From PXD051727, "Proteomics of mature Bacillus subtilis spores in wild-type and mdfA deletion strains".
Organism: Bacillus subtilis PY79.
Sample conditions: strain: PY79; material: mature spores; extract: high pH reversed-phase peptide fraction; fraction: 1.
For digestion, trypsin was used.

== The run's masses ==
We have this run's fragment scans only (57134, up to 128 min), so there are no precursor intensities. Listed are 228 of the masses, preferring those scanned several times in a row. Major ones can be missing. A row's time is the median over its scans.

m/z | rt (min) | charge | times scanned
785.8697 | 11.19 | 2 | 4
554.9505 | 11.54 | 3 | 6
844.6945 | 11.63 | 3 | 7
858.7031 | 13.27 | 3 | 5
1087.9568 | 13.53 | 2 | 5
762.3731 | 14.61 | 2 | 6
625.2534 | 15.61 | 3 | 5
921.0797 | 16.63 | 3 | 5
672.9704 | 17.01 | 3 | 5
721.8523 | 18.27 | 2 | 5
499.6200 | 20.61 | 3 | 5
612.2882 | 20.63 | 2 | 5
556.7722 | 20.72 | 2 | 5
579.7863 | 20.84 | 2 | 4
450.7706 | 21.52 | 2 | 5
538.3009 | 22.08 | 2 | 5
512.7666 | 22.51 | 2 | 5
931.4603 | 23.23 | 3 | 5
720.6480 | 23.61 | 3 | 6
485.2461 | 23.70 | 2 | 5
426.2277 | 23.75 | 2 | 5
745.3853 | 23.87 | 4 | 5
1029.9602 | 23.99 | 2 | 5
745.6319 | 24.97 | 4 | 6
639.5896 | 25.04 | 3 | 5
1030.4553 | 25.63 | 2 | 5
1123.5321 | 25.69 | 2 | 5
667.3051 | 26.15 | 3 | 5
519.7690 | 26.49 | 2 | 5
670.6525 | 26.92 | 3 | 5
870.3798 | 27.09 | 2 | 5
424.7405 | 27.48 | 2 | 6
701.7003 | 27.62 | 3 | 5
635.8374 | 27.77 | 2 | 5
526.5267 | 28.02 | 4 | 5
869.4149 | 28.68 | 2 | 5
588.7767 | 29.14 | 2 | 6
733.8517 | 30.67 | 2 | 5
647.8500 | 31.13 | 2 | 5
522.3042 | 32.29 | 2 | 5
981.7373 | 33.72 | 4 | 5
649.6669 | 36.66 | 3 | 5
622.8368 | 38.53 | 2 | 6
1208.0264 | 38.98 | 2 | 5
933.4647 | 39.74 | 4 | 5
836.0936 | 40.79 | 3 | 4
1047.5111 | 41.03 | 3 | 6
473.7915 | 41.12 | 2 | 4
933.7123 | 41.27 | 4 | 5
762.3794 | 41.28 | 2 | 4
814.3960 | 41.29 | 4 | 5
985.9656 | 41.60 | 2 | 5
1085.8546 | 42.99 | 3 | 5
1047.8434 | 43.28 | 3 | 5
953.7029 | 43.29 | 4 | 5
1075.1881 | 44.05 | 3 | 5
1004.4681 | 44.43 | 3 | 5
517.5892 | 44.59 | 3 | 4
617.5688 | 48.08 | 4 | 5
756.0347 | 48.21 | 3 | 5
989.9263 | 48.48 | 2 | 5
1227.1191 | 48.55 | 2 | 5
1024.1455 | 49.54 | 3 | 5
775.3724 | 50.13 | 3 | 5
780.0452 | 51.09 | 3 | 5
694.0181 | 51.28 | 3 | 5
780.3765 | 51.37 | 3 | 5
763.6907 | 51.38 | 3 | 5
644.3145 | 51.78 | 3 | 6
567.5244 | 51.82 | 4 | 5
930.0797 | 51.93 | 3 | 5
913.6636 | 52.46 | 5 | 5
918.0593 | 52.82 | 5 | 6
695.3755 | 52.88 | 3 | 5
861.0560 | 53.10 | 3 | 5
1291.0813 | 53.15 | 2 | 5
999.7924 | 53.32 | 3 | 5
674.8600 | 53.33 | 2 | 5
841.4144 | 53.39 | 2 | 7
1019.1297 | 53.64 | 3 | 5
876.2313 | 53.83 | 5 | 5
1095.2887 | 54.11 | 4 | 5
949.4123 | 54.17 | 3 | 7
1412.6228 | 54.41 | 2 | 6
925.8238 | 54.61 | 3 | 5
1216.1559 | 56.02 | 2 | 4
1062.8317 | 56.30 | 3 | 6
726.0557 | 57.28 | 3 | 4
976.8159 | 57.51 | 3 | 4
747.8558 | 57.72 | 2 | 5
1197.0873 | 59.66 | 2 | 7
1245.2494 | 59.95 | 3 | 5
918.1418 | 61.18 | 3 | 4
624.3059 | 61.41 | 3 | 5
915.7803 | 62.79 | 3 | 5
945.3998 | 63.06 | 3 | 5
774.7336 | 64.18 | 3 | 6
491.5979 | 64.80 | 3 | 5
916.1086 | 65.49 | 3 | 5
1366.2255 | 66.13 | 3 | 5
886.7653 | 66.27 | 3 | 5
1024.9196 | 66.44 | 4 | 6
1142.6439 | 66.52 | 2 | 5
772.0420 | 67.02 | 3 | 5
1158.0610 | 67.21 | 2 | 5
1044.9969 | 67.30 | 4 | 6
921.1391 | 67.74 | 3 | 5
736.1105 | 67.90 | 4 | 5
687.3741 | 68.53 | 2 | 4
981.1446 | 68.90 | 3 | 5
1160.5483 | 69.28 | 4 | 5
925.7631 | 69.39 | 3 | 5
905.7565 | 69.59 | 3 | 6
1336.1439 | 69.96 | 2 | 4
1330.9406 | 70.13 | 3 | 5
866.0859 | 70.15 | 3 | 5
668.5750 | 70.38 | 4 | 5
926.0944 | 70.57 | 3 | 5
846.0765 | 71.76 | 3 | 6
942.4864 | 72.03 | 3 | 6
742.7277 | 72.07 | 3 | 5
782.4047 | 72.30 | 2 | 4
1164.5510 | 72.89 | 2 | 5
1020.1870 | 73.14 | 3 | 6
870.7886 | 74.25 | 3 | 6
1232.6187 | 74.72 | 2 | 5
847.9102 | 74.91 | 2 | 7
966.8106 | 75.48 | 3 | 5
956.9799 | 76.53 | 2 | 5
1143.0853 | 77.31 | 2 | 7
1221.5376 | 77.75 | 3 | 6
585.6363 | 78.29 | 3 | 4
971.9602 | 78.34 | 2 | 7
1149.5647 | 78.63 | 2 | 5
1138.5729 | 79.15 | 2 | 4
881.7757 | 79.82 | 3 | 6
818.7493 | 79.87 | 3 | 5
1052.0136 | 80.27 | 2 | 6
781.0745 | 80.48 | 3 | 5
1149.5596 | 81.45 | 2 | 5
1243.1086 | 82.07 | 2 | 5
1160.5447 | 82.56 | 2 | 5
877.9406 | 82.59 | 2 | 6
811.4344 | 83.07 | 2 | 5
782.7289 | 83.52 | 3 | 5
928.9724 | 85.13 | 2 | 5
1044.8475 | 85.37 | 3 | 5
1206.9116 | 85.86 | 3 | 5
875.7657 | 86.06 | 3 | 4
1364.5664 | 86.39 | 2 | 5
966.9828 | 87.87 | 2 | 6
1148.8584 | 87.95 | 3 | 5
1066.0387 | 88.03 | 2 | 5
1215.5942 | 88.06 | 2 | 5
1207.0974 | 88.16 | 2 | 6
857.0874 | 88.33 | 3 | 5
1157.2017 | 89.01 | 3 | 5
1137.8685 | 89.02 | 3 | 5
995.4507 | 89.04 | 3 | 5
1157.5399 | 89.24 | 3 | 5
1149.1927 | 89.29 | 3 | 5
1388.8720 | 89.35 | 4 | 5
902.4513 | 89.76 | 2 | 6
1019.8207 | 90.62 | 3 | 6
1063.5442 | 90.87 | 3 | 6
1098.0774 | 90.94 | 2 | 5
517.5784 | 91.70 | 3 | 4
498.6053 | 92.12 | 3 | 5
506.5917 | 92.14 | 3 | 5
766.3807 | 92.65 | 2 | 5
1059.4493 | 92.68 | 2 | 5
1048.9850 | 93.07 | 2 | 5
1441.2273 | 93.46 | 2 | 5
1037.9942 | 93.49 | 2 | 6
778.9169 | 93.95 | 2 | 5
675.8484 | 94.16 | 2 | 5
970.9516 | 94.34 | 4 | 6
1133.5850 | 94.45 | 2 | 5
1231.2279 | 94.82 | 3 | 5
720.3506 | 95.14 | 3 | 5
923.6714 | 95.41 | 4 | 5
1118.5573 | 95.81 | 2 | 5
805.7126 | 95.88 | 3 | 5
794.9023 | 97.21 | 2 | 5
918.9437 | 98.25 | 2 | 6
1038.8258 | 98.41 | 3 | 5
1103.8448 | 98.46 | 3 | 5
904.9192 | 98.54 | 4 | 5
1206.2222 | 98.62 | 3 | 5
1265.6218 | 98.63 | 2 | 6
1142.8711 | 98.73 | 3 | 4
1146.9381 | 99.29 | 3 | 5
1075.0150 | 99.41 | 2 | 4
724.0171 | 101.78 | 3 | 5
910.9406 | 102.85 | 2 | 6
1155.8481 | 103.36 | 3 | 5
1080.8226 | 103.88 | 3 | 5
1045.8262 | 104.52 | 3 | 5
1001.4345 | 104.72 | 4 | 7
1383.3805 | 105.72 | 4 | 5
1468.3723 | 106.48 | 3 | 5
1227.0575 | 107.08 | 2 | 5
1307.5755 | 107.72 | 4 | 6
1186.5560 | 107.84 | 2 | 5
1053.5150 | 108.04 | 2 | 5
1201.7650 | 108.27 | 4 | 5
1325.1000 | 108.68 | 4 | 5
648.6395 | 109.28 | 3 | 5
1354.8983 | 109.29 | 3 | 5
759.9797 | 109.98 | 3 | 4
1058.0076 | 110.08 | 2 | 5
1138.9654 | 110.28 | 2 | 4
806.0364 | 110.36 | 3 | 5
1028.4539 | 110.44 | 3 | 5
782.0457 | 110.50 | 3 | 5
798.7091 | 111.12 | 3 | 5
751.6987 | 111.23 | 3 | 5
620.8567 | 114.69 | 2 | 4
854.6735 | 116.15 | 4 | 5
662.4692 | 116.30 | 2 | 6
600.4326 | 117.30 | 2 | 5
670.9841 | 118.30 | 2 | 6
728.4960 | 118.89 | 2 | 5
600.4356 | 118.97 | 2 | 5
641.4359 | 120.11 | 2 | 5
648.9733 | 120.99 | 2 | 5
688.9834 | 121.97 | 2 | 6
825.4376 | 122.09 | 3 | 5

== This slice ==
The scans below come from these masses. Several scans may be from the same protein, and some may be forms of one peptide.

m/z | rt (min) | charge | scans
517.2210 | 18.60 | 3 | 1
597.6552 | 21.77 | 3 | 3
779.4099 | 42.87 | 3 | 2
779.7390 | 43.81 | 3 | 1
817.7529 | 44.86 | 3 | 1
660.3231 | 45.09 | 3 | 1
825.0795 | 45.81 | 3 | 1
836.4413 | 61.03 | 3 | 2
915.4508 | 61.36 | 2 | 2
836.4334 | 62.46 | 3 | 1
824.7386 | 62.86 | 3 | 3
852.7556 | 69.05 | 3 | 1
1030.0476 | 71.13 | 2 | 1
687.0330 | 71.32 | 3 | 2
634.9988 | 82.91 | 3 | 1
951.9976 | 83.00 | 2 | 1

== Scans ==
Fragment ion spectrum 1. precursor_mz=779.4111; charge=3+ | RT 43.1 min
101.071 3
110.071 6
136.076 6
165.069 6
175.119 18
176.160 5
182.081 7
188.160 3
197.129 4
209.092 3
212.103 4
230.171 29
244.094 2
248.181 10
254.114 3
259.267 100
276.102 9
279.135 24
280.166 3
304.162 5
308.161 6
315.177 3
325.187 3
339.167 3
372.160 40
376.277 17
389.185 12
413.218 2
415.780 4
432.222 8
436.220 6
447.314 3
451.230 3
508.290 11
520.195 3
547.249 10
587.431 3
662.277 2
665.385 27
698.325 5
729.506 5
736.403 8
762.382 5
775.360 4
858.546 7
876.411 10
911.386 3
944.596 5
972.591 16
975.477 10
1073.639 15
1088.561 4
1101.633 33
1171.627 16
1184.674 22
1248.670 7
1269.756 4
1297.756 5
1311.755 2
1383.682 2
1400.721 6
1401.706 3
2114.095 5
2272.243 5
Top hit: [TMT6plex]-K[TMT6plex]AAENEM[Oxidation]IVTLDDQER
Probability correct: 99%
Fragment ions:
101.071 3 imm Q
110.071 6 none
136.076 6 none
165.069 6 none
175.119 18 y1
176.160 5 none
182.081 7 none
188.160 3 none
197.129 4 none
209.092 3 none
212.103 4 none
230.171 29 whole tag
244.094 2 none
248.181 10 none
254.114 3 none
259.267 100 none
276.102 9 none
279.135 24 none
280.166 3 none
304.162 5 y2
308.161 6 none
315.177 3 none
325.187 3 none
339.167 3 none
372.160 40 none
376.277 17 none
389.185 12 none
413.218 2 none
415.780 4 none
432.222 8 y3
436.220 6 none
447.314 3 none
451.230 3 none
508.290 11 none
520.195 3 none
547.249 10 y4
587.431 3 b1
662.277 2 y5
665.385 27 none
698.325 5 none
729.506 5 b3
736.403 8 none
762.382 5 none
775.360 4 y6
858.546 7 b4
876.411 10 y7
911.386 3 none
944.596 5 a5
972.591 16 b5
975.477 10 y8
1073.639 15 a6
1088.561 4 y9
1101.633 33 b6
1171.627 16 none
1184.674 22 b7-64
1248.670 7 b7
1269.756 4 none
1297.756 5 b8-64
1311.755 2 none
1383.682 2 none
1400.721 6 none
1401.706 3 none
2114.095 5 none
2272.243 5 none

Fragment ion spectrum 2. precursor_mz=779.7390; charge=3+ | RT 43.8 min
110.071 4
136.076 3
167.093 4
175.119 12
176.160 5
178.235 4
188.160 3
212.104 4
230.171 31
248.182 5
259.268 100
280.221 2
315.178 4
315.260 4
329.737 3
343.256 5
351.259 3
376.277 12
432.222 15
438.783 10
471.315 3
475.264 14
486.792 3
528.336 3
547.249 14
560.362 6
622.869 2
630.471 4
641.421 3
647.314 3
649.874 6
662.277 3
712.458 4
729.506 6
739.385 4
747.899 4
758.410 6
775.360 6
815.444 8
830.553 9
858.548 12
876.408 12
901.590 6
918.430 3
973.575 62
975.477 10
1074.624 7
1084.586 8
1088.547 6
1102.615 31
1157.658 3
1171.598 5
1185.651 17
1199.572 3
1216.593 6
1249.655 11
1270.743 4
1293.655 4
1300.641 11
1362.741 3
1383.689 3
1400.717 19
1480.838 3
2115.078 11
Against scan 1, the neutral mass is about 0.98 Da heavier. The peaks in common include that scan's b4, y1, y3, y4, y5, y6, y7 and y8. Shifted by that mass: scan 1's b5 to 973.575, b6 to 1102.615, b7 to 1249.655.
Top hit: [TMT6plex]-K[TMT6plex]AAEN[Deamidated]EM[Oxidation]IVTLDDQER
Probability correct: 98%
Fragment ions:
110.071 4 none
136.076 3 none
167.093 4 none
175.119 12 y1
176.160 5 none
178.235 4 none
188.160 3 none
212.104 4 none
230.171 31 whole tag
248.182 5 none
259.268 100 none
280.221 2 none
315.178 4 none
315.260 4 none
329.737 3 b2^2+
343.256 5 none
351.259 3 none
376.277 12 none
432.222 15 y3
438.783 10 none
471.315 3 none
475.264 14 none
486.792 3 none
528.336 3 none
547.249 14 y4
560.362 6 none
622.869 2 none
630.471 4 a2
641.421 3 none
647.314 3 none
649.874 6 none
662.277 3 y5
712.458 4 none
729.506 6 b3
739.385 4 none
747.899 4 none
758.410 6 precursor-64^3+
775.360 6 y6
815.444 8 none
830.553 9 a4
858.548 12 b4
876.408 12 y7
901.590 6 none
918.430 3 none
973.575 62 b5
975.477 10 y8
1074.624 7 a6
1084.586 8 none
1088.547 6 none
1102.615 31 b6
1157.658 3 none
1171.598 5 y10-64
1185.651 17 b7-64
1199.572 3 none
1216.593 6 none
1249.655 11 b7
1270.743 4 none
1293.655 4 none
1300.641 11 y11-64
1362.741 3 b8
1383.689 3 none
1400.717 19 none
1480.838 3 none
2115.078 11 none

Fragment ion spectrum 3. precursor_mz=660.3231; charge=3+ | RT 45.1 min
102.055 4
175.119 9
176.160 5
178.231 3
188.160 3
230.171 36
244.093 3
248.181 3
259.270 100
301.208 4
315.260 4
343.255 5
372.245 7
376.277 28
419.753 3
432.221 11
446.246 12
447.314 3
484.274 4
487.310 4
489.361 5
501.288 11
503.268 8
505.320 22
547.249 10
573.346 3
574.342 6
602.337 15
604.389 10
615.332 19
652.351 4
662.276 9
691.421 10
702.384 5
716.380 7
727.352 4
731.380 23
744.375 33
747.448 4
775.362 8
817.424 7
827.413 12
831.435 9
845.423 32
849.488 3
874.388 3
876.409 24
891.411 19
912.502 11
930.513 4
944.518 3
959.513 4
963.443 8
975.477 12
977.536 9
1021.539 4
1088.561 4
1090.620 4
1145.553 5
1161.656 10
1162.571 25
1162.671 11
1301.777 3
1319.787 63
Relative to scan 1, this peptide measures about 357.26 Da lighter. Recurring here: scan 1's y1, y3, y4, y5, y6, y7, y8 and y9. Shifted by that mass: scan 1's b3 to 372.245 (b2 here), b4 to 501.288 (b3 here), b5 to 615.332 (b4 here), b6 to 744.375 (b5 here), b7 to 891.411 (b6 here).
Top hit: [TMT6plex]-AAENEM[Oxidation]IVTLDDQER
Probability correct: 99%
Fragment ions:
102.055 4 imm E
175.119 9 y1
176.160 5 none
178.231 3 none
188.160 3 none
230.171 36 whole tag
244.093 3 none
248.181 3 none
259.270 100 none
301.208 4 b1
315.260 4 none
343.255 5 none
372.245 7 b2
376.277 28 none
419.753 3 none
432.221 11 y3
446.246 12 none
447.314 3 none
484.274 4 none
487.310 4 none
489.361 5 none
501.288 11 b3
503.268 8 none
505.320 22 none
547.249 10 y4
573.346 3 none
574.342 6 none
602.337 15 none
604.389 10 none
615.332 19 b4
652.351 4 none
662.276 9 y5
691.421 10 none
702.384 5 none
716.380 7 a5
727.352 4 b5-17
731.380 23 none
744.375 33 b5
747.448 4 none
775.362 8 y6
817.424 7 none
827.413 12 b6-64
831.435 9 none
845.423 32 none
849.488 3 none
874.388 3 b6-17
876.409 24 y7
891.411 19 b6
912.502 11 none
930.513 4 none
944.518 3 none
959.513 4 none
963.443 8 none
975.477 12 y8
977.536 9 none
1021.539 4 none
1088.561 4 y9
1090.620 4 none
1145.553 5 none
1161.656 10 none
1162.571 25 none
1162.671 11 none
1301.777 3 none
1319.787 63 none
Likely co-fragmented peptide: [TMT6plex]-TDGVENIGDGTSVEK[TMT6plex]/3 at m/z 660.35, with y1 376.277, b2 446.246, b3 503.268, y2 505.320, b4 602.337, y3 604.389, y4 691.421, b5 731.380, b6 845.423, y6 849.488, y8 1021.539

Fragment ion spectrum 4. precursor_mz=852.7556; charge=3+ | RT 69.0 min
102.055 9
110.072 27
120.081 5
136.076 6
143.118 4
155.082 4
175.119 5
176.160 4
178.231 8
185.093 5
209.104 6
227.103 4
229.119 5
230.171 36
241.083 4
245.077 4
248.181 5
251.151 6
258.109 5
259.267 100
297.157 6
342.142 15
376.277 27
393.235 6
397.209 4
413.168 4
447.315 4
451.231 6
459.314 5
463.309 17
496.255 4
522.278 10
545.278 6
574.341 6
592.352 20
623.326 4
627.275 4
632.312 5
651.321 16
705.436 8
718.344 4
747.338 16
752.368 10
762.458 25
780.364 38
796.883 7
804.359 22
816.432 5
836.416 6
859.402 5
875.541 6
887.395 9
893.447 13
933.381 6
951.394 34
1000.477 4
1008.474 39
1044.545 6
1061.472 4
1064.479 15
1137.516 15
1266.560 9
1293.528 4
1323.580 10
Top hit: [TMT6plex]-GEESN[Deamidated]GM[Oxidation]IC[Carbamidomethyl]SLQELGIESK[TMT6plex]
Probability correct: 99%
Fragment ions:
102.055 9 imm E
110.072 27 none
120.081 5 none
136.076 6 none
143.118 4 none
155.082 4 none
175.119 5 none
176.160 4 none
178.231 8 none
185.093 5 none
209.104 6 none
227.103 4 none
229.119 5 none
230.171 36 whole tag
241.083 4 none
245.077 4 none
248.181 5 none
251.151 6 none
258.109 5 none
259.267 100 none
297.157 6 none
342.142 15 none
376.277 27 y1
393.235 6 none
397.209 4 none
413.168 4 none
447.315 4 none
451.231 6 none
459.314 5 none
463.309 17 y2
496.255 4 none
522.278 10 none
545.278 6 b3
574.341 6 y3-18
592.352 20 y3
623.326 4 none
627.275 4 none
632.312 5 b4
651.321 16 none
705.436 8 y4
718.344 4 none
747.338 16 b5
752.368 10 none
762.458 25 y5
780.364 38 none
796.883 7 none
804.359 22 b6
816.432 5 none
836.416 6 none
859.402 5 none
875.541 6 y6
887.395 9 b7-64
893.447 13 none
933.381 6 b7-18
951.394 34 b7
1000.477 4 b8-64
1008.474 39 none
1044.545 6 none
1061.472 4 none
1064.479 15 b8
1137.516 15 none
1266.560 9 none
1293.528 4 b10-18
1323.580 10 none

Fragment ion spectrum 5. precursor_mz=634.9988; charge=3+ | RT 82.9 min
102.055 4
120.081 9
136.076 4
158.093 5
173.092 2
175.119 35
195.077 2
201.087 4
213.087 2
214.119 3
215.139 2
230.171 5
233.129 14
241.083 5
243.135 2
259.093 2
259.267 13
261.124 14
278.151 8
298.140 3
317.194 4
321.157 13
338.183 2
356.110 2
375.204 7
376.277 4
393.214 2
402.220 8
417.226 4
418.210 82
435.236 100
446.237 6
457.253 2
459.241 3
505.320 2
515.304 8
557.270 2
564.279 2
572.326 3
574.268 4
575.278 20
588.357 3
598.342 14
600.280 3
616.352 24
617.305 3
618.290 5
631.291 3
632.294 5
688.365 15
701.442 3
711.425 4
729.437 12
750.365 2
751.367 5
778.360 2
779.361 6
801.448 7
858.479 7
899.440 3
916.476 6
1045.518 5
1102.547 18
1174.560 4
Top hit: [TMT6plex]-GDITIEEDLIEEAAR
Probability correct: 99%
Fragment ions:
102.055 4 imm E
120.081 9 none
136.076 4 none
158.093 5 y1-17
173.092 2 none
175.119 35 y1
195.077 2 none
201.087 4 none
213.087 2 none
214.119 3 none
215.139 2 none
230.171 5 whole tag
233.129 14 none
241.083 5 none
243.135 2 none
259.093 2 none
259.267 13 none
261.124 14 none
278.151 8 none
298.140 3 none
317.194 4 y3
321.157 13 none
338.183 2 none
356.110 2 none
375.204 7 none
376.277 4 none
393.214 2 none
402.220 8 b2
417.226 4 none
418.210 82 none
435.236 100 none
446.237 6 y4
457.253 2 none
459.241 3 none
505.320 2 none
515.304 8 b3
557.270 2 y5-18
564.279 2 none
572.326 3 none
574.268 4 none
575.278 20 y5
588.357 3 a4
598.342 14 b4-18
600.280 3 none
616.352 24 b4
617.305 3 none
618.290 5 none
631.291 3 none
632.294 5 none
688.365 15 y6
701.442 3 a5
711.425 4 b5-18
729.437 12 b5
750.365 2 none
751.367 5 none
778.360 2 none
779.361 6 none
801.448 7 y7
858.479 7 b6
899.440 3 none
916.476 6 y8
1045.518 5 y9
1102.547 18 b8
1174.560 4 y10

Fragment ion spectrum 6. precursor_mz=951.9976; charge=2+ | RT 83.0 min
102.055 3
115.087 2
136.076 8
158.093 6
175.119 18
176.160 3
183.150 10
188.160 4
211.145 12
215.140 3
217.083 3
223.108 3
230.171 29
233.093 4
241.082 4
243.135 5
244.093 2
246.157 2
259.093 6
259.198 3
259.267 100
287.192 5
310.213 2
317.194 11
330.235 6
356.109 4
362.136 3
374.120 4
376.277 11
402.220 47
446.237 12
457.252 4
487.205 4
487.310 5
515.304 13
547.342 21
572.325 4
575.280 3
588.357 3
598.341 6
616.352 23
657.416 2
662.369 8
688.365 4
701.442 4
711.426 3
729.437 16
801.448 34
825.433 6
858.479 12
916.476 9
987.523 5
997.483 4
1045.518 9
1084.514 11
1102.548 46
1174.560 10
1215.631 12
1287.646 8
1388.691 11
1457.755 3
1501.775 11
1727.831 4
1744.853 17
Same neutral mass as scan 5, in a different charge state and at about the same time. Shared peaks include that scan's y3, y4, y5, y6, y7, y8, y9 and y10.
Top hit: [TMT6plex]-GDITIEEDLIEEAAR
Probability correct: 99%
Fragment ions:
102.055 3 imm E
115.087 2 none
136.076 8 none
158.093 6 y1-17
175.119 18 y1
176.160 3 none
183.150 10 none
188.160 4 none
211.145 12 none
215.140 3 internal IT
217.083 3 none
223.108 3 none
230.171 29 whole tag
233.093 4 none
241.082 4 internal EE-18
243.135 5 internal IE
244.093 2 none
246.157 2 y2
259.093 6 internal EE
259.198 3 a1
259.267 100 none
287.192 5 b1
310.213 2 none
317.194 11 y3
330.235 6 none
356.109 4 internal EED-18
362.136 3 none
374.120 4 internal EED
376.277 11 none
402.220 47 b2
446.237 12 y4
457.252 4 none
487.205 4 internal IEED
487.310 5 a3
515.304 13 b3
547.342 21 none
572.325 4 none
575.280 3 y5
588.357 3 a4
598.341 6 b4-18
616.352 23 b4
657.416 2 none
662.369 8 none
688.365 4 y6
701.442 4 a5
711.426 3 b5-18
729.437 16 b5
801.448 34 y7
825.433 6 none
858.479 12 b6
916.476 9 y8
987.523 5 b7
997.483 4 none
1045.518 9 y9
1084.514 11 none
1102.548 46 b8
1174.560 10 y10
1215.631 12 b9
1287.646 8 y11
1388.691 11 y12
1457.755 3 b11
1501.775 11 y13
1727.831 4 none
1744.853 17 none

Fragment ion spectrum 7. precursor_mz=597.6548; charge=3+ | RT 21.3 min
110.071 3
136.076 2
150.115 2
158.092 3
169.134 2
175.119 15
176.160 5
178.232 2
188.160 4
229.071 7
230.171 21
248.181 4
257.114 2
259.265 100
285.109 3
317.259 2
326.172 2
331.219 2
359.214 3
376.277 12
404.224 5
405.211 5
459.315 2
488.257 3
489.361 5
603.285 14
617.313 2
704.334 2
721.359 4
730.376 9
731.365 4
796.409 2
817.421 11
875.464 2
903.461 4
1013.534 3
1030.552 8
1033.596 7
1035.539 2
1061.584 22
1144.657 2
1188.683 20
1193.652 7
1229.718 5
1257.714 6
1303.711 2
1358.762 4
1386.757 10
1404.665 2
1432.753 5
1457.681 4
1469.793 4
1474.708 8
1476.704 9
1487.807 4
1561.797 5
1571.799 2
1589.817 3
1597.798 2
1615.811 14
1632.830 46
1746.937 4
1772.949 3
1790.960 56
Top hit: [TMT6plex]-EEDTK[TMT6plex]PVETER
Probability correct: 99%
Fragment ions:
110.071 3 none
136.076 2 none
150.115 2 none
158.092 3 y1-17
169.134 2 none
175.119 15 y1
176.160 5 none
178.232 2 none
188.160 4 none
229.071 7 none
230.171 21 whole tag
248.181 4 none
257.114 2 none
259.265 100 none
285.109 3 none
317.259 2 none
326.172 2 internal PVE
331.219 2 a1
359.214 3 b1
376.277 12 none
404.224 5 none
405.211 5 y3
459.315 2 none
488.257 3 b2
489.361 5 none
603.285 14 b3
617.313 2 none
704.334 2 b4
721.359 4 none
730.376 9 y6
731.365 4 none
796.409 2 none
817.421 11 none
875.464 2 none
903.461 4 none
1013.534 3 none
1030.552 8 none
1033.596 7 a5
1035.539 2 none
1061.584 22 b5
1144.657 2 none
1188.683 20 y8
1193.652 7 none
1229.718 5 a7
1257.714 6 b7
1303.711 2 y9
1358.762 4 a8
1386.757 10 b8
1404.665 2 none
1432.753 5 y10
1457.681 4 none
1469.793 4 b9-18
1474.708 8 none
1476.704 9 none
1487.807 4 b9
1561.797 5 none
1571.799 2 none
1589.817 3 none
1597.798 2 none
1615.811 14 none
1632.830 46 none
1746.937 4 none
1772.949 3 none
1790.960 56 precursor

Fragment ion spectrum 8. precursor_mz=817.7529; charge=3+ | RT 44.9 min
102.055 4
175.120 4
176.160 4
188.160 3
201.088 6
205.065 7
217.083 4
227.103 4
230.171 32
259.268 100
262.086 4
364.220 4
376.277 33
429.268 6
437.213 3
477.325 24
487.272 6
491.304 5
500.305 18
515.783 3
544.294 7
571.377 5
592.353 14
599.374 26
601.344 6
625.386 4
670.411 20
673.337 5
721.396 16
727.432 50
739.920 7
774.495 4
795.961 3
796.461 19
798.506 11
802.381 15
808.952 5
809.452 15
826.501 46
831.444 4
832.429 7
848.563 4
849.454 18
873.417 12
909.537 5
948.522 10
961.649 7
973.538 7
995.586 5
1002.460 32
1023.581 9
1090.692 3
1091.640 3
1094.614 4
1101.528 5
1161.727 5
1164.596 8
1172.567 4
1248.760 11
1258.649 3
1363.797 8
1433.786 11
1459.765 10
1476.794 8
Top hit: [TMT6plex]-AQAVAGVM[Oxidation]GGAESEVQEDTK[TMT6plex]
Probability correct: 99%
Fragment ions:
102.055 4 imm E
175.120 4 none
176.160 4 none
188.160 3 none
201.088 6 internal AE
205.065 7 internal M[Oxidation]G
217.083 4 internal ES
227.103 4 none
230.171 32 whole tag
259.268 100 none
262.086 4 internal M[Oxidation]GG
364.220 4 none
376.277 33 y1
429.268 6 b2
437.213 3 none
477.325 24 y2
487.272 6 none
491.304 5 none
500.305 18 b3
515.783 3 none
544.294 7 none
571.377 5 a4
592.353 14 y3
599.374 26 b4
601.344 6 none
625.386 4 none
670.411 20 b5
673.337 5 none
721.396 16 y4
727.432 50 b6
739.920 7 none
774.495 4 none
795.961 3 none
796.461 19 none
798.506 11 a7
802.381 15 none
808.952 5 none
809.452 15 none
826.501 46 b7
831.444 4 y5-18
832.429 7 y5-17
848.563 4 none
849.454 18 y5
873.417 12 none
909.537 5 b8-64
948.522 10 y6
961.649 7 none
973.538 7 b8
995.586 5 none
1002.460 32 none
1023.581 9 b10-64
1090.692 3 none
1091.640 3 none
1094.614 4 b11-64
1101.528 5 none
1161.727 5 none
1164.596 8 y8
1172.567 4 none
1248.760 11 none
1258.649 3 none
1363.797 8 none
1433.786 11 none
1459.765 10 none
1476.794 8 none

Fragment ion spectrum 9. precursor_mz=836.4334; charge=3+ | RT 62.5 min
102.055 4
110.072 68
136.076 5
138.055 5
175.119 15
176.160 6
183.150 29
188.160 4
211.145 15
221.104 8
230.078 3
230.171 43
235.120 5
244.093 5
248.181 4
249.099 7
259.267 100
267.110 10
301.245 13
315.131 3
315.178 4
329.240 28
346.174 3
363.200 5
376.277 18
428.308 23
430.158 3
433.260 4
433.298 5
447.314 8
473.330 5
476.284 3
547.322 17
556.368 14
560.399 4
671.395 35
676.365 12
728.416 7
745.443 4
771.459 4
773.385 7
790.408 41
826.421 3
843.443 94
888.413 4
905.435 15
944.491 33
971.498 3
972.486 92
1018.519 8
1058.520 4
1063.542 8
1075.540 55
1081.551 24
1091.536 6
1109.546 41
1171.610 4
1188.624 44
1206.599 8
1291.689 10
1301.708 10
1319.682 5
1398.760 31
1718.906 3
Top hit: [TMT6plex]-VVQDGN[Deamidated]EHPIIGLDNEALSTR
Probability correct: 99%
Fragment ions:
102.055 4 imm E
110.072 68 imm H
136.076 5 none
138.055 5 none
175.119 15 y1
176.160 6 none
183.150 29 internal PI-28
188.160 4 none
211.145 15 internal PI
221.104 8 none
230.078 3 internal DN
230.171 43 whole tag
235.120 5 internal HP
244.093 5 internal QD
248.181 4 none
249.099 7 internal EH-18
259.267 100 none
267.110 10 internal EH
301.245 13 a1
315.131 3 internal NEA
315.178 4 none
329.240 28 b1
346.174 3 y3-17
363.200 5 y3
376.277 18 none
428.308 23 b2
430.158 3 internal DNEA
433.260 4 none
433.298 5 none
447.314 8 none
473.330 5 none
476.284 3 y4
547.322 17 y5
556.368 14 b3
560.399 4 none
671.395 35 b4
676.365 12 y6
728.416 7 b5
745.443 4 none
771.459 4 none
773.385 7 y7-17
790.408 41 y7
826.421 3 b6-17
843.443 94 b6
888.413 4 y8-17
905.435 15 y8
944.491 33 a7
971.498 3 none
972.486 92 b7
1018.519 8 y9
1058.520 4 y10-17
1063.542 8 none
1075.540 55 y10
1081.551 24 a8
1091.536 6 b8-18
1109.546 41 b8
1171.610 4 y11-17
1188.624 44 y11
1206.599 8 b9
1291.689 10 a10
1301.708 10 y12
1319.682 5 b10
1398.760 31 y13
1718.906 3 none

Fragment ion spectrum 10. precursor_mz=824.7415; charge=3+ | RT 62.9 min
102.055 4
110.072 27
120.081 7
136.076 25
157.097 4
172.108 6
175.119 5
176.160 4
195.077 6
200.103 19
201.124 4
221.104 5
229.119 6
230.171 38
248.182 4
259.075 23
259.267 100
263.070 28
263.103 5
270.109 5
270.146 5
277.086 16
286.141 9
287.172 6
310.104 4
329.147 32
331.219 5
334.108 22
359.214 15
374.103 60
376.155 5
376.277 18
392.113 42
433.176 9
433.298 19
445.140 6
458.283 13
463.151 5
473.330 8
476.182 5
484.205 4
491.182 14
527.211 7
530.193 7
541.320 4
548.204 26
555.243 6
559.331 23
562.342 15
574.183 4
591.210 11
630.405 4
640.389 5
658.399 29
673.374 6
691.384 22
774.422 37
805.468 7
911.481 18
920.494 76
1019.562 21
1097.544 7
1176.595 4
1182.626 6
Top hit: [TMT6plex]-EVTVFDVYEGEHM[Oxidation]EEGK[TMT6plex]
Probability correct: 99%
Fragment ions:
102.055 4 imm E
110.072 27 imm H
120.081 7 imm F
136.076 25 imm Y
157.097 4 none
172.108 6 none
175.119 5 none
176.160 4 none
195.077 6 none
200.103 19 none
201.124 4 none
221.104 5 none
229.119 6 none
230.171 38 whole tag
248.182 4 none
259.075 23 none
259.267 100 none
263.070 28 none
263.103 5 none
270.109 5 none
270.146 5 none
277.086 16 none
286.141 9 none
287.172 6 none
310.104 4 none
329.147 32 none
331.219 5 a1
334.108 22 none
359.214 15 b1
374.103 60 none
376.155 5 none
376.277 18 y1
392.113 42 none
433.176 9 none
433.298 19 y2
445.140 6 none
458.283 13 b2
463.151 5 internal M[Oxidation]EEG
473.330 8 none
476.182 5 none
484.205 4 none
491.182 14 none
527.211 7 none
530.193 7 none
541.320 4 b3-18
548.204 26 none
555.243 6 none
559.331 23 b3
562.342 15 y3
574.183 4 none
591.210 11 none
630.405 4 a4
640.389 5 b4-18
658.399 29 b4
673.374 6 y4-18
691.384 22 y4
774.422 37 y5-64
805.468 7 b5
911.481 18 y6-64
920.494 76 b6
1019.562 21 b7
1097.544 7 y8-64
1176.595 4 none
1182.626 6 b8

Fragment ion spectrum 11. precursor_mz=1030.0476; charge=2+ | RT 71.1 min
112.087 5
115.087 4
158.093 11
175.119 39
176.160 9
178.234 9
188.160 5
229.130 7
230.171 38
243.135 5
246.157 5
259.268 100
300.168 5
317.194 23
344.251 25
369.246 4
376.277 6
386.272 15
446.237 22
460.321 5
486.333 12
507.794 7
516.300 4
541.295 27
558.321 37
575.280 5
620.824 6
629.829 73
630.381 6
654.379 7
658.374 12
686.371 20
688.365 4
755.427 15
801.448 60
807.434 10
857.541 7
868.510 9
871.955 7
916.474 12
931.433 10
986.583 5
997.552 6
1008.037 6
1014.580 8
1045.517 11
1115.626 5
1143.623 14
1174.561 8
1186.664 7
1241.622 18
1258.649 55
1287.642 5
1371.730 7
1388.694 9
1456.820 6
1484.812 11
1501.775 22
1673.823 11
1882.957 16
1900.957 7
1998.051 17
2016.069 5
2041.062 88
Compared with scan 6, the neutral mass is about 156.10 Da heavier. Shared peaks include scan 6's y6, y7, y8, y9, y10, y11, y12 and y13. Moved by the same mass: scan 6's b2 to 558.321 (b3 here), b6 to 1014.580 (b7 here), b7 to 1143.623 (b8 here), b8 to 1258.649 (b9 here), b9 to 1371.730 (b10 here).
Top hit: [TMT6plex]-RGDITIEEDLIEEAAR
Probability correct: 99%
Fragment ions:
112.087 5 imm R-17
115.087 4 none
158.093 11 y1-17
175.119 39 y1
176.160 9 none
178.234 9 none
188.160 5 none
229.130 7 y2-17
230.171 38 whole tag
243.135 5 internal IE
246.157 5 y2
259.268 100 none
300.168 5 y3-17
317.194 23 y3
344.251 25 none
369.246 4 none
376.277 6 none
386.272 15 b1
446.237 22 y4
460.321 5 none
486.333 12 none
507.794 7 none
516.300 4 none
541.295 27 b3-17
558.321 37 b3
575.280 5 y5
620.824 6 b9-18^2+
629.829 73 b9^2+
630.381 6 none
654.379 7 b4-17
658.374 12 none
686.371 20 b10^2+
688.365 4 y6
755.427 15 b5-17
801.448 60 y7
807.434 10 b12^2+
857.541 7 none
868.510 9 b6-17
871.955 7 b13^2+
916.474 12 y8
931.433 10 none
986.583 5 a7
997.552 6 b7-17
1008.037 6 none
1014.580 8 b7
1045.517 11 y9
1115.626 5 a8
1143.623 14 b8
1174.561 8 y10
1186.664 7 none
1241.622 18 b9-17
1258.649 55 b9
1287.642 5 y11
1371.730 7 b10
1388.694 9 y12
1456.820 6 a11
1484.812 11 b11
1501.775 22 y13
1673.823 11 y15
1882.957 16 none
1900.957 7 none
1998.051 17 none
2016.069 5 none
2041.062 88 none

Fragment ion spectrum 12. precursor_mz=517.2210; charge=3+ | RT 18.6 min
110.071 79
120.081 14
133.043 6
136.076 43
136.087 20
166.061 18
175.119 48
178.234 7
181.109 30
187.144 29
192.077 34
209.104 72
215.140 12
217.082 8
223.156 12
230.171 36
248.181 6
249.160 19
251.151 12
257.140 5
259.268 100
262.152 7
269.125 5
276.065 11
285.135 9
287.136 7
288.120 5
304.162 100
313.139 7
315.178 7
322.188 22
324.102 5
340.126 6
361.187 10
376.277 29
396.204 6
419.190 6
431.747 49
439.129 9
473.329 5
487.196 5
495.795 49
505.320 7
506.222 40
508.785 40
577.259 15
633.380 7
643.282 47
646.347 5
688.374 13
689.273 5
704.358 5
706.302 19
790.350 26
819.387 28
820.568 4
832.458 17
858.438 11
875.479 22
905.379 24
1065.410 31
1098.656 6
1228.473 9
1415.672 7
Top hit: AHLYC[Carbamidomethyl]DFHSDER
Probability correct: 99%
Fragment ions:
110.071 79 imm H
120.081 14 imm F
133.043 6 imm C(cam)
136.076 43 imm Y
136.087 20 none
166.061 18 none
175.119 48 y1
178.234 7 none
181.109 30 a2
187.144 29 none
192.077 34 none
209.104 72 b2
215.140 12 none
217.082 8 none
223.156 12 internal HL-28
230.171 36 none
248.181 6 none
249.160 19 none
251.151 12 internal HL
257.140 5 internal FH-28
259.268 100 none
262.152 7 none
269.125 5 none
276.065 11 internal C[Carbamidomethyl]D
285.135 9 internal FH
287.136 7 y2-17
288.120 5 none
304.162 100 y2
313.139 7 y5-18^2+
315.178 7 none
322.188 22 b3
324.102 5 internal YC[Carbamidomethyl]
340.126 6 internal HSD
361.187 10 none
376.277 29 none
396.204 6 none
419.190 6 y3
431.747 49 none
439.129 9 internal YC[Carbamidomethyl]D
473.329 5 none
487.196 5 internal DFHS
495.795 49 none
505.320 7 none
506.222 40 y4
508.785 40 none
577.259 15 none
633.380 7 none
643.282 47 y5
646.347 5 none
688.374 13 none
689.273 5 none
704.358 5 none
706.302 19 none
790.350 26 y6
819.387 28 none
820.568 4 none
832.458 17 none
858.438 11 none
875.479 22 none
905.379 24 y7
1065.410 31 y8
1098.656 6 none
1228.473 9 y9
1415.672 7 none

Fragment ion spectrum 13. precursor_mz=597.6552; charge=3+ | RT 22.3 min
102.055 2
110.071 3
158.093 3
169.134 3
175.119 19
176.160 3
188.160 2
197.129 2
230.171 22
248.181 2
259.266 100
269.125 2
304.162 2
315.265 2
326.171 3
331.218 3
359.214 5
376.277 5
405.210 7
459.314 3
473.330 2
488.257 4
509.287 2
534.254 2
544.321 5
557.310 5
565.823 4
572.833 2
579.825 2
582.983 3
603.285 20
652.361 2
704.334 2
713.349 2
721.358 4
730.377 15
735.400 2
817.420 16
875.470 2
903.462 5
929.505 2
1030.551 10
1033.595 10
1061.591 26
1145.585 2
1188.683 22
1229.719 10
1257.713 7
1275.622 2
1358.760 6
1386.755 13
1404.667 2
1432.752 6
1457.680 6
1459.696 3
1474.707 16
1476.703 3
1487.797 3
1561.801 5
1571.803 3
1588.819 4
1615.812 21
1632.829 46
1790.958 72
The same precursor as scan 7. The peaks in common include that scan's b7, b8, b9, y1, y3, y6, y8 and y10.
Top hit: [TMT6plex]-EEDTK[TMT6plex]PVETER
Probability correct: 99%
Fragment ions:
102.055 2 imm E
110.071 3 none
158.093 3 y1-17
169.134 3 none
175.119 19 y1
176.160 3 none
188.160 2 none
197.129 2 none
230.171 22 whole tag
248.181 2 none
259.266 100 none
269.125 2 none
304.162 2 y2
315.265 2 none
326.171 3 internal PVE
331.218 3 a1
359.214 5 b1
376.277 5 none
405.210 7 y3
459.314 3 none
473.330 2 none
488.257 4 b2
509.287 2 none
534.254 2 y4
544.321 5 y7^2+
557.310 5 none
565.823 4 none
572.833 2 none
579.825 2 b6^2+
582.983 3 none
603.285 20 b3
652.361 2 y9^2+
704.334 2 b4
713.349 2 y6-17
721.358 4 none
730.377 15 y6
735.400 2 b9-18^2+
817.420 16 none
875.470 2 none
903.462 5 none
929.505 2 none
1030.551 10 none
1033.595 10 a5
1061.591 26 b5
1145.585 2 none
1188.683 22 y8
1229.719 10 a7
1257.713 7 b7
1275.622 2 none
1358.760 6 a8
1386.755 13 b8
1404.667 2 none
1432.752 6 y10
1457.680 6 none
1459.696 3 none
1474.707 16 none
1476.703 3 none
1487.797 3 b9
1561.801 5 none
1571.803 3 none
1588.819 4 none
1615.812 21 none
1632.829 46 none
1790.958 72 precursor

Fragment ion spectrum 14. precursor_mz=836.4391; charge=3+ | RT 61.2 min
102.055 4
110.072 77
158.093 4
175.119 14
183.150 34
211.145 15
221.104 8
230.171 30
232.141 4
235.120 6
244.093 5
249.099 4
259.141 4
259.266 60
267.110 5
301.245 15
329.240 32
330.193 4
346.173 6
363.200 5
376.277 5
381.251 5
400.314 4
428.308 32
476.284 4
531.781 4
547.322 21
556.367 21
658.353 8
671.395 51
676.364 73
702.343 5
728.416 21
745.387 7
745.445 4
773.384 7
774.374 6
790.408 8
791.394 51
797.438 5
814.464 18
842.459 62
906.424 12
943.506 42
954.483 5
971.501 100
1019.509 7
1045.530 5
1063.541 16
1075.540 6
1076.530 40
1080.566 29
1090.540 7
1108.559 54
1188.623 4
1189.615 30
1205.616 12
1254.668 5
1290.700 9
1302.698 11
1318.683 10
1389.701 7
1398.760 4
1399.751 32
Same precursor as scan 9. A modification may sit on another residue here, which would move the fragments between the two sites. Recurring here: scan 9's b3, b4, b5, y1, y3, y4, y5 and y6.
Top hit: [TMT6plex]-VVQDGNEHPIIGLDN[Deamidated]EALSTR
Probability correct: 99%
Fragment ions:
102.055 4 imm E
110.072 77 imm H
158.093 4 y1-17
175.119 14 y1
183.150 34 internal PI-28
211.145 15 internal PI
221.104 8 none
230.171 30 whole tag
232.141 4 none
235.120 6 internal HP
244.093 5 internal QD
249.099 4 internal EH-18
259.141 4 y2-17
259.266 60 none
267.110 5 internal EH
301.245 15 a1
329.240 32 b1
330.193 4 none
346.173 6 y3-17
363.200 5 y3
376.277 5 none
381.251 5 internal PIIG
400.314 4 a2
428.308 32 b2
476.284 4 y4
531.781 4 none
547.322 21 y5
556.367 21 b3
658.353 8 y6-18
671.395 51 b4
676.364 73 y6
702.343 5 none
728.416 21 b5
745.387 7 none
745.445 4 none
773.384 7 y7-18
774.374 6 none
790.408 8 none
791.394 51 y7
797.438 5 none
814.464 18 a6
842.459 62 b6
906.424 12 y8
943.506 42 a7
954.483 5 b7-17
971.501 100 b7
1019.509 7 y9
1045.530 5 none
1063.541 16 none
1075.540 6 none
1076.530 40 y10
1080.566 29 a8
1090.540 7 none
1108.559 54 b8
1188.623 4 none
1189.615 30 y11
1205.616 12 b9
1254.668 5 none
1290.700 9 none
1302.698 11 y12
1318.683 10 none
1389.701 7 none
1398.760 4 none
1399.751 32 y13

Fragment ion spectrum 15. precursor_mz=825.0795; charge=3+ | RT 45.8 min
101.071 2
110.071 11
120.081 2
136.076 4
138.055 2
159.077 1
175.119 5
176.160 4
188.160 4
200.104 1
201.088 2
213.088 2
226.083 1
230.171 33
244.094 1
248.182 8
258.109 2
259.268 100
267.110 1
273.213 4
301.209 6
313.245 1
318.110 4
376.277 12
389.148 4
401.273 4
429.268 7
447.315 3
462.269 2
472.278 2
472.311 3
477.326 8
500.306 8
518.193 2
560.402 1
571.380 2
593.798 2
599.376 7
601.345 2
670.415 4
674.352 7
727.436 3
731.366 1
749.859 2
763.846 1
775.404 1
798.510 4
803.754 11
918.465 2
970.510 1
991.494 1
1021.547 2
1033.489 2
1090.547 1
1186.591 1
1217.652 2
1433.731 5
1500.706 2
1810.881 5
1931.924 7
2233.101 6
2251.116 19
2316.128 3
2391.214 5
Compared with scan 8, this peptide measures about 21.98 Da heavier. The peaks in common include scan 8's b2, b3, b4, b5, b6, y1 and y2. Shifted by that mass: that scan's y8 to 1186.591.
Top hit: [TMT6plex]-AQAVAGVM[Oxidation]GGAESEVQEDTK[TMT6plex] plus a sodium ion in place of a proton (+21.982 Da), site not determined
Probability correct: 90%
Fragment ions:
101.071 2 imm Q
110.071 11 none
120.081 2 none
136.076 4 none
138.055 2 none
159.077 1 none
175.119 5 none
176.160 4 none
188.160 4 none
200.104 1 none
201.088 2 none
213.088 2 none
226.083 1 none
230.171 33 whole tag
244.094 1 none
248.182 8 none
258.109 2 none
259.268 100 none
267.110 1 none
273.213 4 a1
301.209 6 b1
313.245 1 none
318.110 4 none
376.277 12 y1
389.148 4 none
401.273 4 a2
429.268 7 b2
447.315 3 none
462.269 2 none
472.278 2 none
472.311 3 a3
477.326 8 y2
500.306 8 b3
518.193 2 none
560.402 1 none
571.380 2 a4
593.798 2 y8^2+
599.376 7 b4
601.345 2 none
670.415 4 b5
674.352 7 none
727.436 3 b6
731.366 1 none
749.859 2 none
763.846 1 none
775.404 1 none
798.510 4 none
803.754 11 precursor-64^3+
918.465 2 none
970.510 1 none
991.494 1 none
1021.547 2 none
1033.489 2 none
1090.547 1 none
1186.591 1 y8
1217.652 2 none
1433.731 5 none
1500.706 2 y12
1810.881 5 y16-64
1931.924 7 none
2233.101 6 none
2251.116 19 none
2316.128 3 none
2391.214 5 none

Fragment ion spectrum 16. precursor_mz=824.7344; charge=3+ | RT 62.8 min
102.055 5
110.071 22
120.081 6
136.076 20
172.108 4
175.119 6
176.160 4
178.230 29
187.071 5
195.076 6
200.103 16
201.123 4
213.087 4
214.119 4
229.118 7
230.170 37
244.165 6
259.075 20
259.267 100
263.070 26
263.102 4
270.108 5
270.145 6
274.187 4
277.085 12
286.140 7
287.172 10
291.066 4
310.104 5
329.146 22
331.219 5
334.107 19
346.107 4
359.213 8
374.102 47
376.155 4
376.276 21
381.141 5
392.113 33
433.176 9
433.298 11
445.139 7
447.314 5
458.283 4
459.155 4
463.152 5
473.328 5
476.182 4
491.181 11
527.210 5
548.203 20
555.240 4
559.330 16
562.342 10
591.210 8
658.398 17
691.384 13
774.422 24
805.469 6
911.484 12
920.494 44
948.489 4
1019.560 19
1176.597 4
Same precursor as scan 10 and at about the same time. Recurring here: that scan's b4, b5, b6, b7, y1, y2, y3 and y4.
Top hit: [TMT6plex]-EVTVFDVYEGEHM[Oxidation]EEGK[TMT6plex]
Probability correct: 99%
Fragment ions:
102.055 5 imm E
110.071 22 imm H
120.081 6 imm F
136.076 20 imm Y
172.108 4 none
175.119 6 none
176.160 4 none
178.230 29 none
187.071 5 none
195.076 6 none
200.103 16 none
201.123 4 none
213.087 4 none
214.119 4 none
229.118 7 none
230.170 37 whole tag
244.165 6 none
259.075 20 none
259.267 100 none
263.070 26 none
263.102 4 none
270.108 5 none
270.145 6 none
274.187 4 none
277.085 12 none
286.140 7 none
287.172 10 none
291.066 4 none
310.104 5 none
329.146 22 none
331.219 5 a1
334.107 19 none
346.107 4 none
359.213 8 b1
374.102 47 none
376.155 4 none
376.276 21 y1
381.141 5 none
392.113 33 none
433.176 9 none
433.298 11 y2
445.139 7 none
447.314 5 none
458.283 4 b2
459.155 4 none
463.152 5 internal M[Oxidation]EEG
473.328 5 none
476.182 4 none
491.181 11 none
527.210 5 none
548.203 20 none
555.240 4 none
559.330 16 b3
562.342 10 y3
591.210 8 none
658.398 17 b4
691.384 13 y4
774.422 24 y5-64
805.469 6 b5
911.484 12 y6-64
920.494 44 b6
948.489 4 none
1019.560 19 b7
1176.597 4 none

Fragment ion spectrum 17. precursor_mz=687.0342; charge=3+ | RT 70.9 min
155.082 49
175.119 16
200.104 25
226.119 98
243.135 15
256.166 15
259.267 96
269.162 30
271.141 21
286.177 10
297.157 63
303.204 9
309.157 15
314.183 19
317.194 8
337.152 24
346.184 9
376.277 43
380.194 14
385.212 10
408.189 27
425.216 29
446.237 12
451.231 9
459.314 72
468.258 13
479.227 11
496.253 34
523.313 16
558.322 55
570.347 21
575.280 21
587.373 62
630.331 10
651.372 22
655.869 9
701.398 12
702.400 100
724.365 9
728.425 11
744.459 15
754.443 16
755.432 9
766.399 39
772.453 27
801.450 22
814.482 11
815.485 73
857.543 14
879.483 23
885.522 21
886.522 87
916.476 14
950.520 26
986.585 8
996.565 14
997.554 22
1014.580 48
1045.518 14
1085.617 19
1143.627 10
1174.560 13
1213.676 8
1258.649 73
Same neutral mass as scan 11, at another charge and at about the same time. The peaks in common include that scan's y1, y3, y4, y5, y7, y8, y9 and y10.
Top hit: [TMT6plex]-RGDITIEEDLIEEAAR
Probability correct: 99%
Fragment ions:
155.082 49 none
175.119 16 y1
200.104 25 none
226.119 98 none
243.135 15 none
256.166 15 none
259.267 96 none
269.162 30 none
271.141 21 none
286.177 10 none
297.157 63 none
303.204 9 none
309.157 15 none
314.183 19 none
317.194 8 y3
337.152 24 none
346.184 9 none
376.277 43 none
380.194 14 none
385.212 10 none
408.189 27 none
425.216 29 none
446.237 12 y4
451.231 9 none
459.314 72 none
468.258 13 none
479.227 11 none
496.253 34 none
523.313 16 none
558.322 55 b3
570.347 21 none
575.280 21 y5
587.373 62 none
630.331 10 none
651.372 22 none
655.869 9 none
701.398 12 none
702.400 100 none
724.365 9 none
728.425 11 none
744.459 15 a5
754.443 16 b5-18
755.432 9 b5-17
766.399 39 none
772.453 27 b5
801.450 22 y7
814.482 11 none
815.485 73 none
857.543 14 none
879.483 23 none
885.522 21 none
886.522 87 none
916.476 14 y8
950.520 26 none
986.585 8 a7
996.565 14 b7-18
997.554 22 b7-17
1014.580 48 b7
1045.518 14 y9
1085.617 19 none
1143.627 10 b8
1174.560 13 y10
1213.676 8 none
1258.649 73 b9

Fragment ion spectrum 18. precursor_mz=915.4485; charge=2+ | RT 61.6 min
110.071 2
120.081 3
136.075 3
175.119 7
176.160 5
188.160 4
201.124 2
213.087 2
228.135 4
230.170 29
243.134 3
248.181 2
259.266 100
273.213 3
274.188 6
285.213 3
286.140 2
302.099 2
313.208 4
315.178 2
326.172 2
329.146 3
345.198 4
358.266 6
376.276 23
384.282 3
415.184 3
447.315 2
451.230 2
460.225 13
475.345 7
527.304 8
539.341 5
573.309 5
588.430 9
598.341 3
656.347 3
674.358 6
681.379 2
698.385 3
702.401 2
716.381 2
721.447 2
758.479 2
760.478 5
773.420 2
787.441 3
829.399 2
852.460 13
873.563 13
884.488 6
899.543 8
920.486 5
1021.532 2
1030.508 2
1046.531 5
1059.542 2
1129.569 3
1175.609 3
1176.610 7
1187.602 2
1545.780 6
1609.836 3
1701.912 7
Top hit: [TMT6plex]-M[Oxidation]VDAM[Oxidation]TFEQIEVR
Probability correct: 90%
Fragment ions:
110.071 2 none
120.081 3 imm F
136.075 3 none
175.119 7 y1
176.160 5 none
188.160 4 none
201.124 2 none
213.087 2 none
228.135 4 none
230.170 29 whole tag
243.134 3 none
248.181 2 none
259.266 100 none
273.213 3 none
274.188 6 y2
285.213 3 none
286.140 2 none
302.099 2 none
313.208 4 none
315.178 2 none
326.172 2 none
329.146 3 none
345.198 4 none
358.266 6 none
376.276 23 none
384.282 3 none
415.184 3 none
447.315 2 none
451.230 2 none
460.225 13 none
475.345 7 none
527.304 8 b3-64
539.341 5 none
573.309 5 none
588.430 9 none
598.341 3 b4-64
656.347 3 none
674.358 6 none
681.379 2 none
698.385 3 none
702.401 2 none
716.381 2 none
721.447 2 none
758.479 2 none
760.478 5 none
773.420 2 y6
787.441 3 none
829.399 2 none
852.460 13 none
873.563 13 none
884.488 6 none
899.543 8 none
920.486 5 y7
1021.532 2 y8
1030.508 2 none
1046.531 5 none
1059.542 2 none
1129.569 3 none
1175.609 3 y10-64
1176.610 7 none
1187.602 2 none
1545.780 6 none
1609.836 3 none
1701.912 7 none

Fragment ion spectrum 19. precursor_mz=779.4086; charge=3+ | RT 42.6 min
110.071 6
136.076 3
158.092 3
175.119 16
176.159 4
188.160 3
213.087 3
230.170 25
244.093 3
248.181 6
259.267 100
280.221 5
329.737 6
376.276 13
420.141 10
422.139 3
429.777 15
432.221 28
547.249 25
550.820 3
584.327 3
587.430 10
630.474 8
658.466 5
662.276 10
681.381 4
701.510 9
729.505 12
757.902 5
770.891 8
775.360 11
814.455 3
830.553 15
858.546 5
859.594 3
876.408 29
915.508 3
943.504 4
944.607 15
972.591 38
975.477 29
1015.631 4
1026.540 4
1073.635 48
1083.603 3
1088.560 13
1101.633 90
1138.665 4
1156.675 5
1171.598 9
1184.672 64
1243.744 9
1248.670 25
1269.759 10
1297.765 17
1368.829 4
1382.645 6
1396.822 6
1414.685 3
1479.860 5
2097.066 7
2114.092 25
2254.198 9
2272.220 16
Same precursor as scan 1. The peaks in common include scan 1's y1, y3, y4, y5, y6, y7, y8 and y9.
Top hit: [TMT6plex]-K[TMT6plex]AAENEM[Oxidation]IVTLDDQER
Probability correct: 99%
Fragment ions:
110.071 6 none
136.076 3 none
158.092 3 y1-17
175.119 16 y1
176.159 4 none
188.160 3 none
213.087 3 none
230.170 25 whole tag
244.093 3 internal EN
248.181 6 none
259.267 100 none
280.221 5 none
329.737 6 b2^2+
376.276 13 none
420.141 10 none
422.139 3 none
429.777 15 b4^2+
432.221 28 y3
547.249 25 y4
550.820 3 none
584.327 3 none
587.430 10 b1
630.474 8 a2
658.466 5 b2
662.276 10 y5
681.381 4 b8^2+
701.510 9 a3
729.505 12 b3
757.902 5 none
770.891 8 none
775.360 11 y6
814.455 3 none
830.553 15 a4
858.546 5 b4
859.594 3 none
876.408 29 y7
915.508 3 none
943.504 4 none
944.607 15 none
972.591 38 b5
975.477 29 y8
1015.631 4 none
1026.540 4 none
1073.635 48 a6
1083.603 3 none
1088.560 13 y9
1101.633 90 b6
1138.665 4 none
1156.675 5 none
1171.598 9 y10-64
1184.672 64 b7-64
1243.744 9 none
1248.670 25 b7
1269.759 10 none
1297.765 17 none
1368.829 4 none
1382.645 6 none
1396.822 6 b9-64
1414.685 3 y12-64
1479.860 5 none
2097.066 7 none
2114.092 25 none
2254.198 9 none
2272.220 16 none

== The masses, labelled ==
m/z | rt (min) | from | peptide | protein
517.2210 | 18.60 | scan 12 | AHLYC[Carbamidomethyl]DFHSDER | nadK2
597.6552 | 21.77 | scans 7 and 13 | [TMT6plex]-EEDTK[TMT6plex]PVETER | pheT
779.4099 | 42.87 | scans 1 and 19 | [TMT6plex]-K[TMT6plex]AAENEM[Oxidation]IVTLDDQER | pheT
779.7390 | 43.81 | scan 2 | [TMT6plex]-K[TMT6plex]AAEN[Deamidated]EM[Oxidation]IVTLDDQER | pheT
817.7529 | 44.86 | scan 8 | [TMT6plex]-AQAVAGVM[Oxidation]GGAESEVQEDTK[TMT6plex] | pheT
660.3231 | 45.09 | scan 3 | [TMT6plex]-AAENEM[Oxidation]IVTLDDQER | pheT
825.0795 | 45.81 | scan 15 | [TMT6plex]-AQAVAGVM[Oxidation]GGAESEVQEDTK[TMT6plex] and a sodium ion in place of a proton (+21.982 Da), position not fixed by the fragments | pheT
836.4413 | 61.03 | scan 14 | [TMT6plex]-VVQDGNEHPIIGLDN[Deamidated]EALSTR | nadK2
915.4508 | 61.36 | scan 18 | [TMT6plex]-M[Oxidation]VDAM[Oxidation]TFEQIEVR | nadK2
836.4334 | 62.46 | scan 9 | [TMT6plex]-VVQDGN[Deamidated]EHPIIGLDNEALSTR | nadK2
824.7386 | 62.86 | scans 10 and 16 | [TMT6plex]-EVTVFDVYEGEHM[Oxidation]EEGK[TMT6plex] | pheT
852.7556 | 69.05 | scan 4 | [TMT6plex]-GEESN[Deamidated]GM[Oxidation]IC[Carbamidomethyl]SLQELGIESK[TMT6plex] | pheT
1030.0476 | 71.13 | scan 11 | [TMT6plex]-RGDITIEEDLIEEAAR | pheT
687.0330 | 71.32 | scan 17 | [TMT6plex]-RGDITIEEDLIEEAAR | pheT
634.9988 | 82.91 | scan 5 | [TMT6plex]-GDITIEEDLIEEAAR | pheT
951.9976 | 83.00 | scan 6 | [TMT6plex]-GDITIEEDLIEEAAR | pheT

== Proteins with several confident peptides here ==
- Scans 1, 2, 3, 4, 5, 6, 7, 8, 10, 11, 13, 15, 16, 17 and 19: 8 peptides of Phenylalanine--tRNA ligase beta subunit (pheT, P17922). These scans cover residues 113-131, 289-304, 319-338, 460-475, 589-599 and 746-762 of its 804 residues.
- Scans 9, 12, 14 and 18: 3 peptides of NAD kinase 2 (nadK2, O34934). These scans cover residues 79-90, 93-105 and 214-234 of its 267 residues.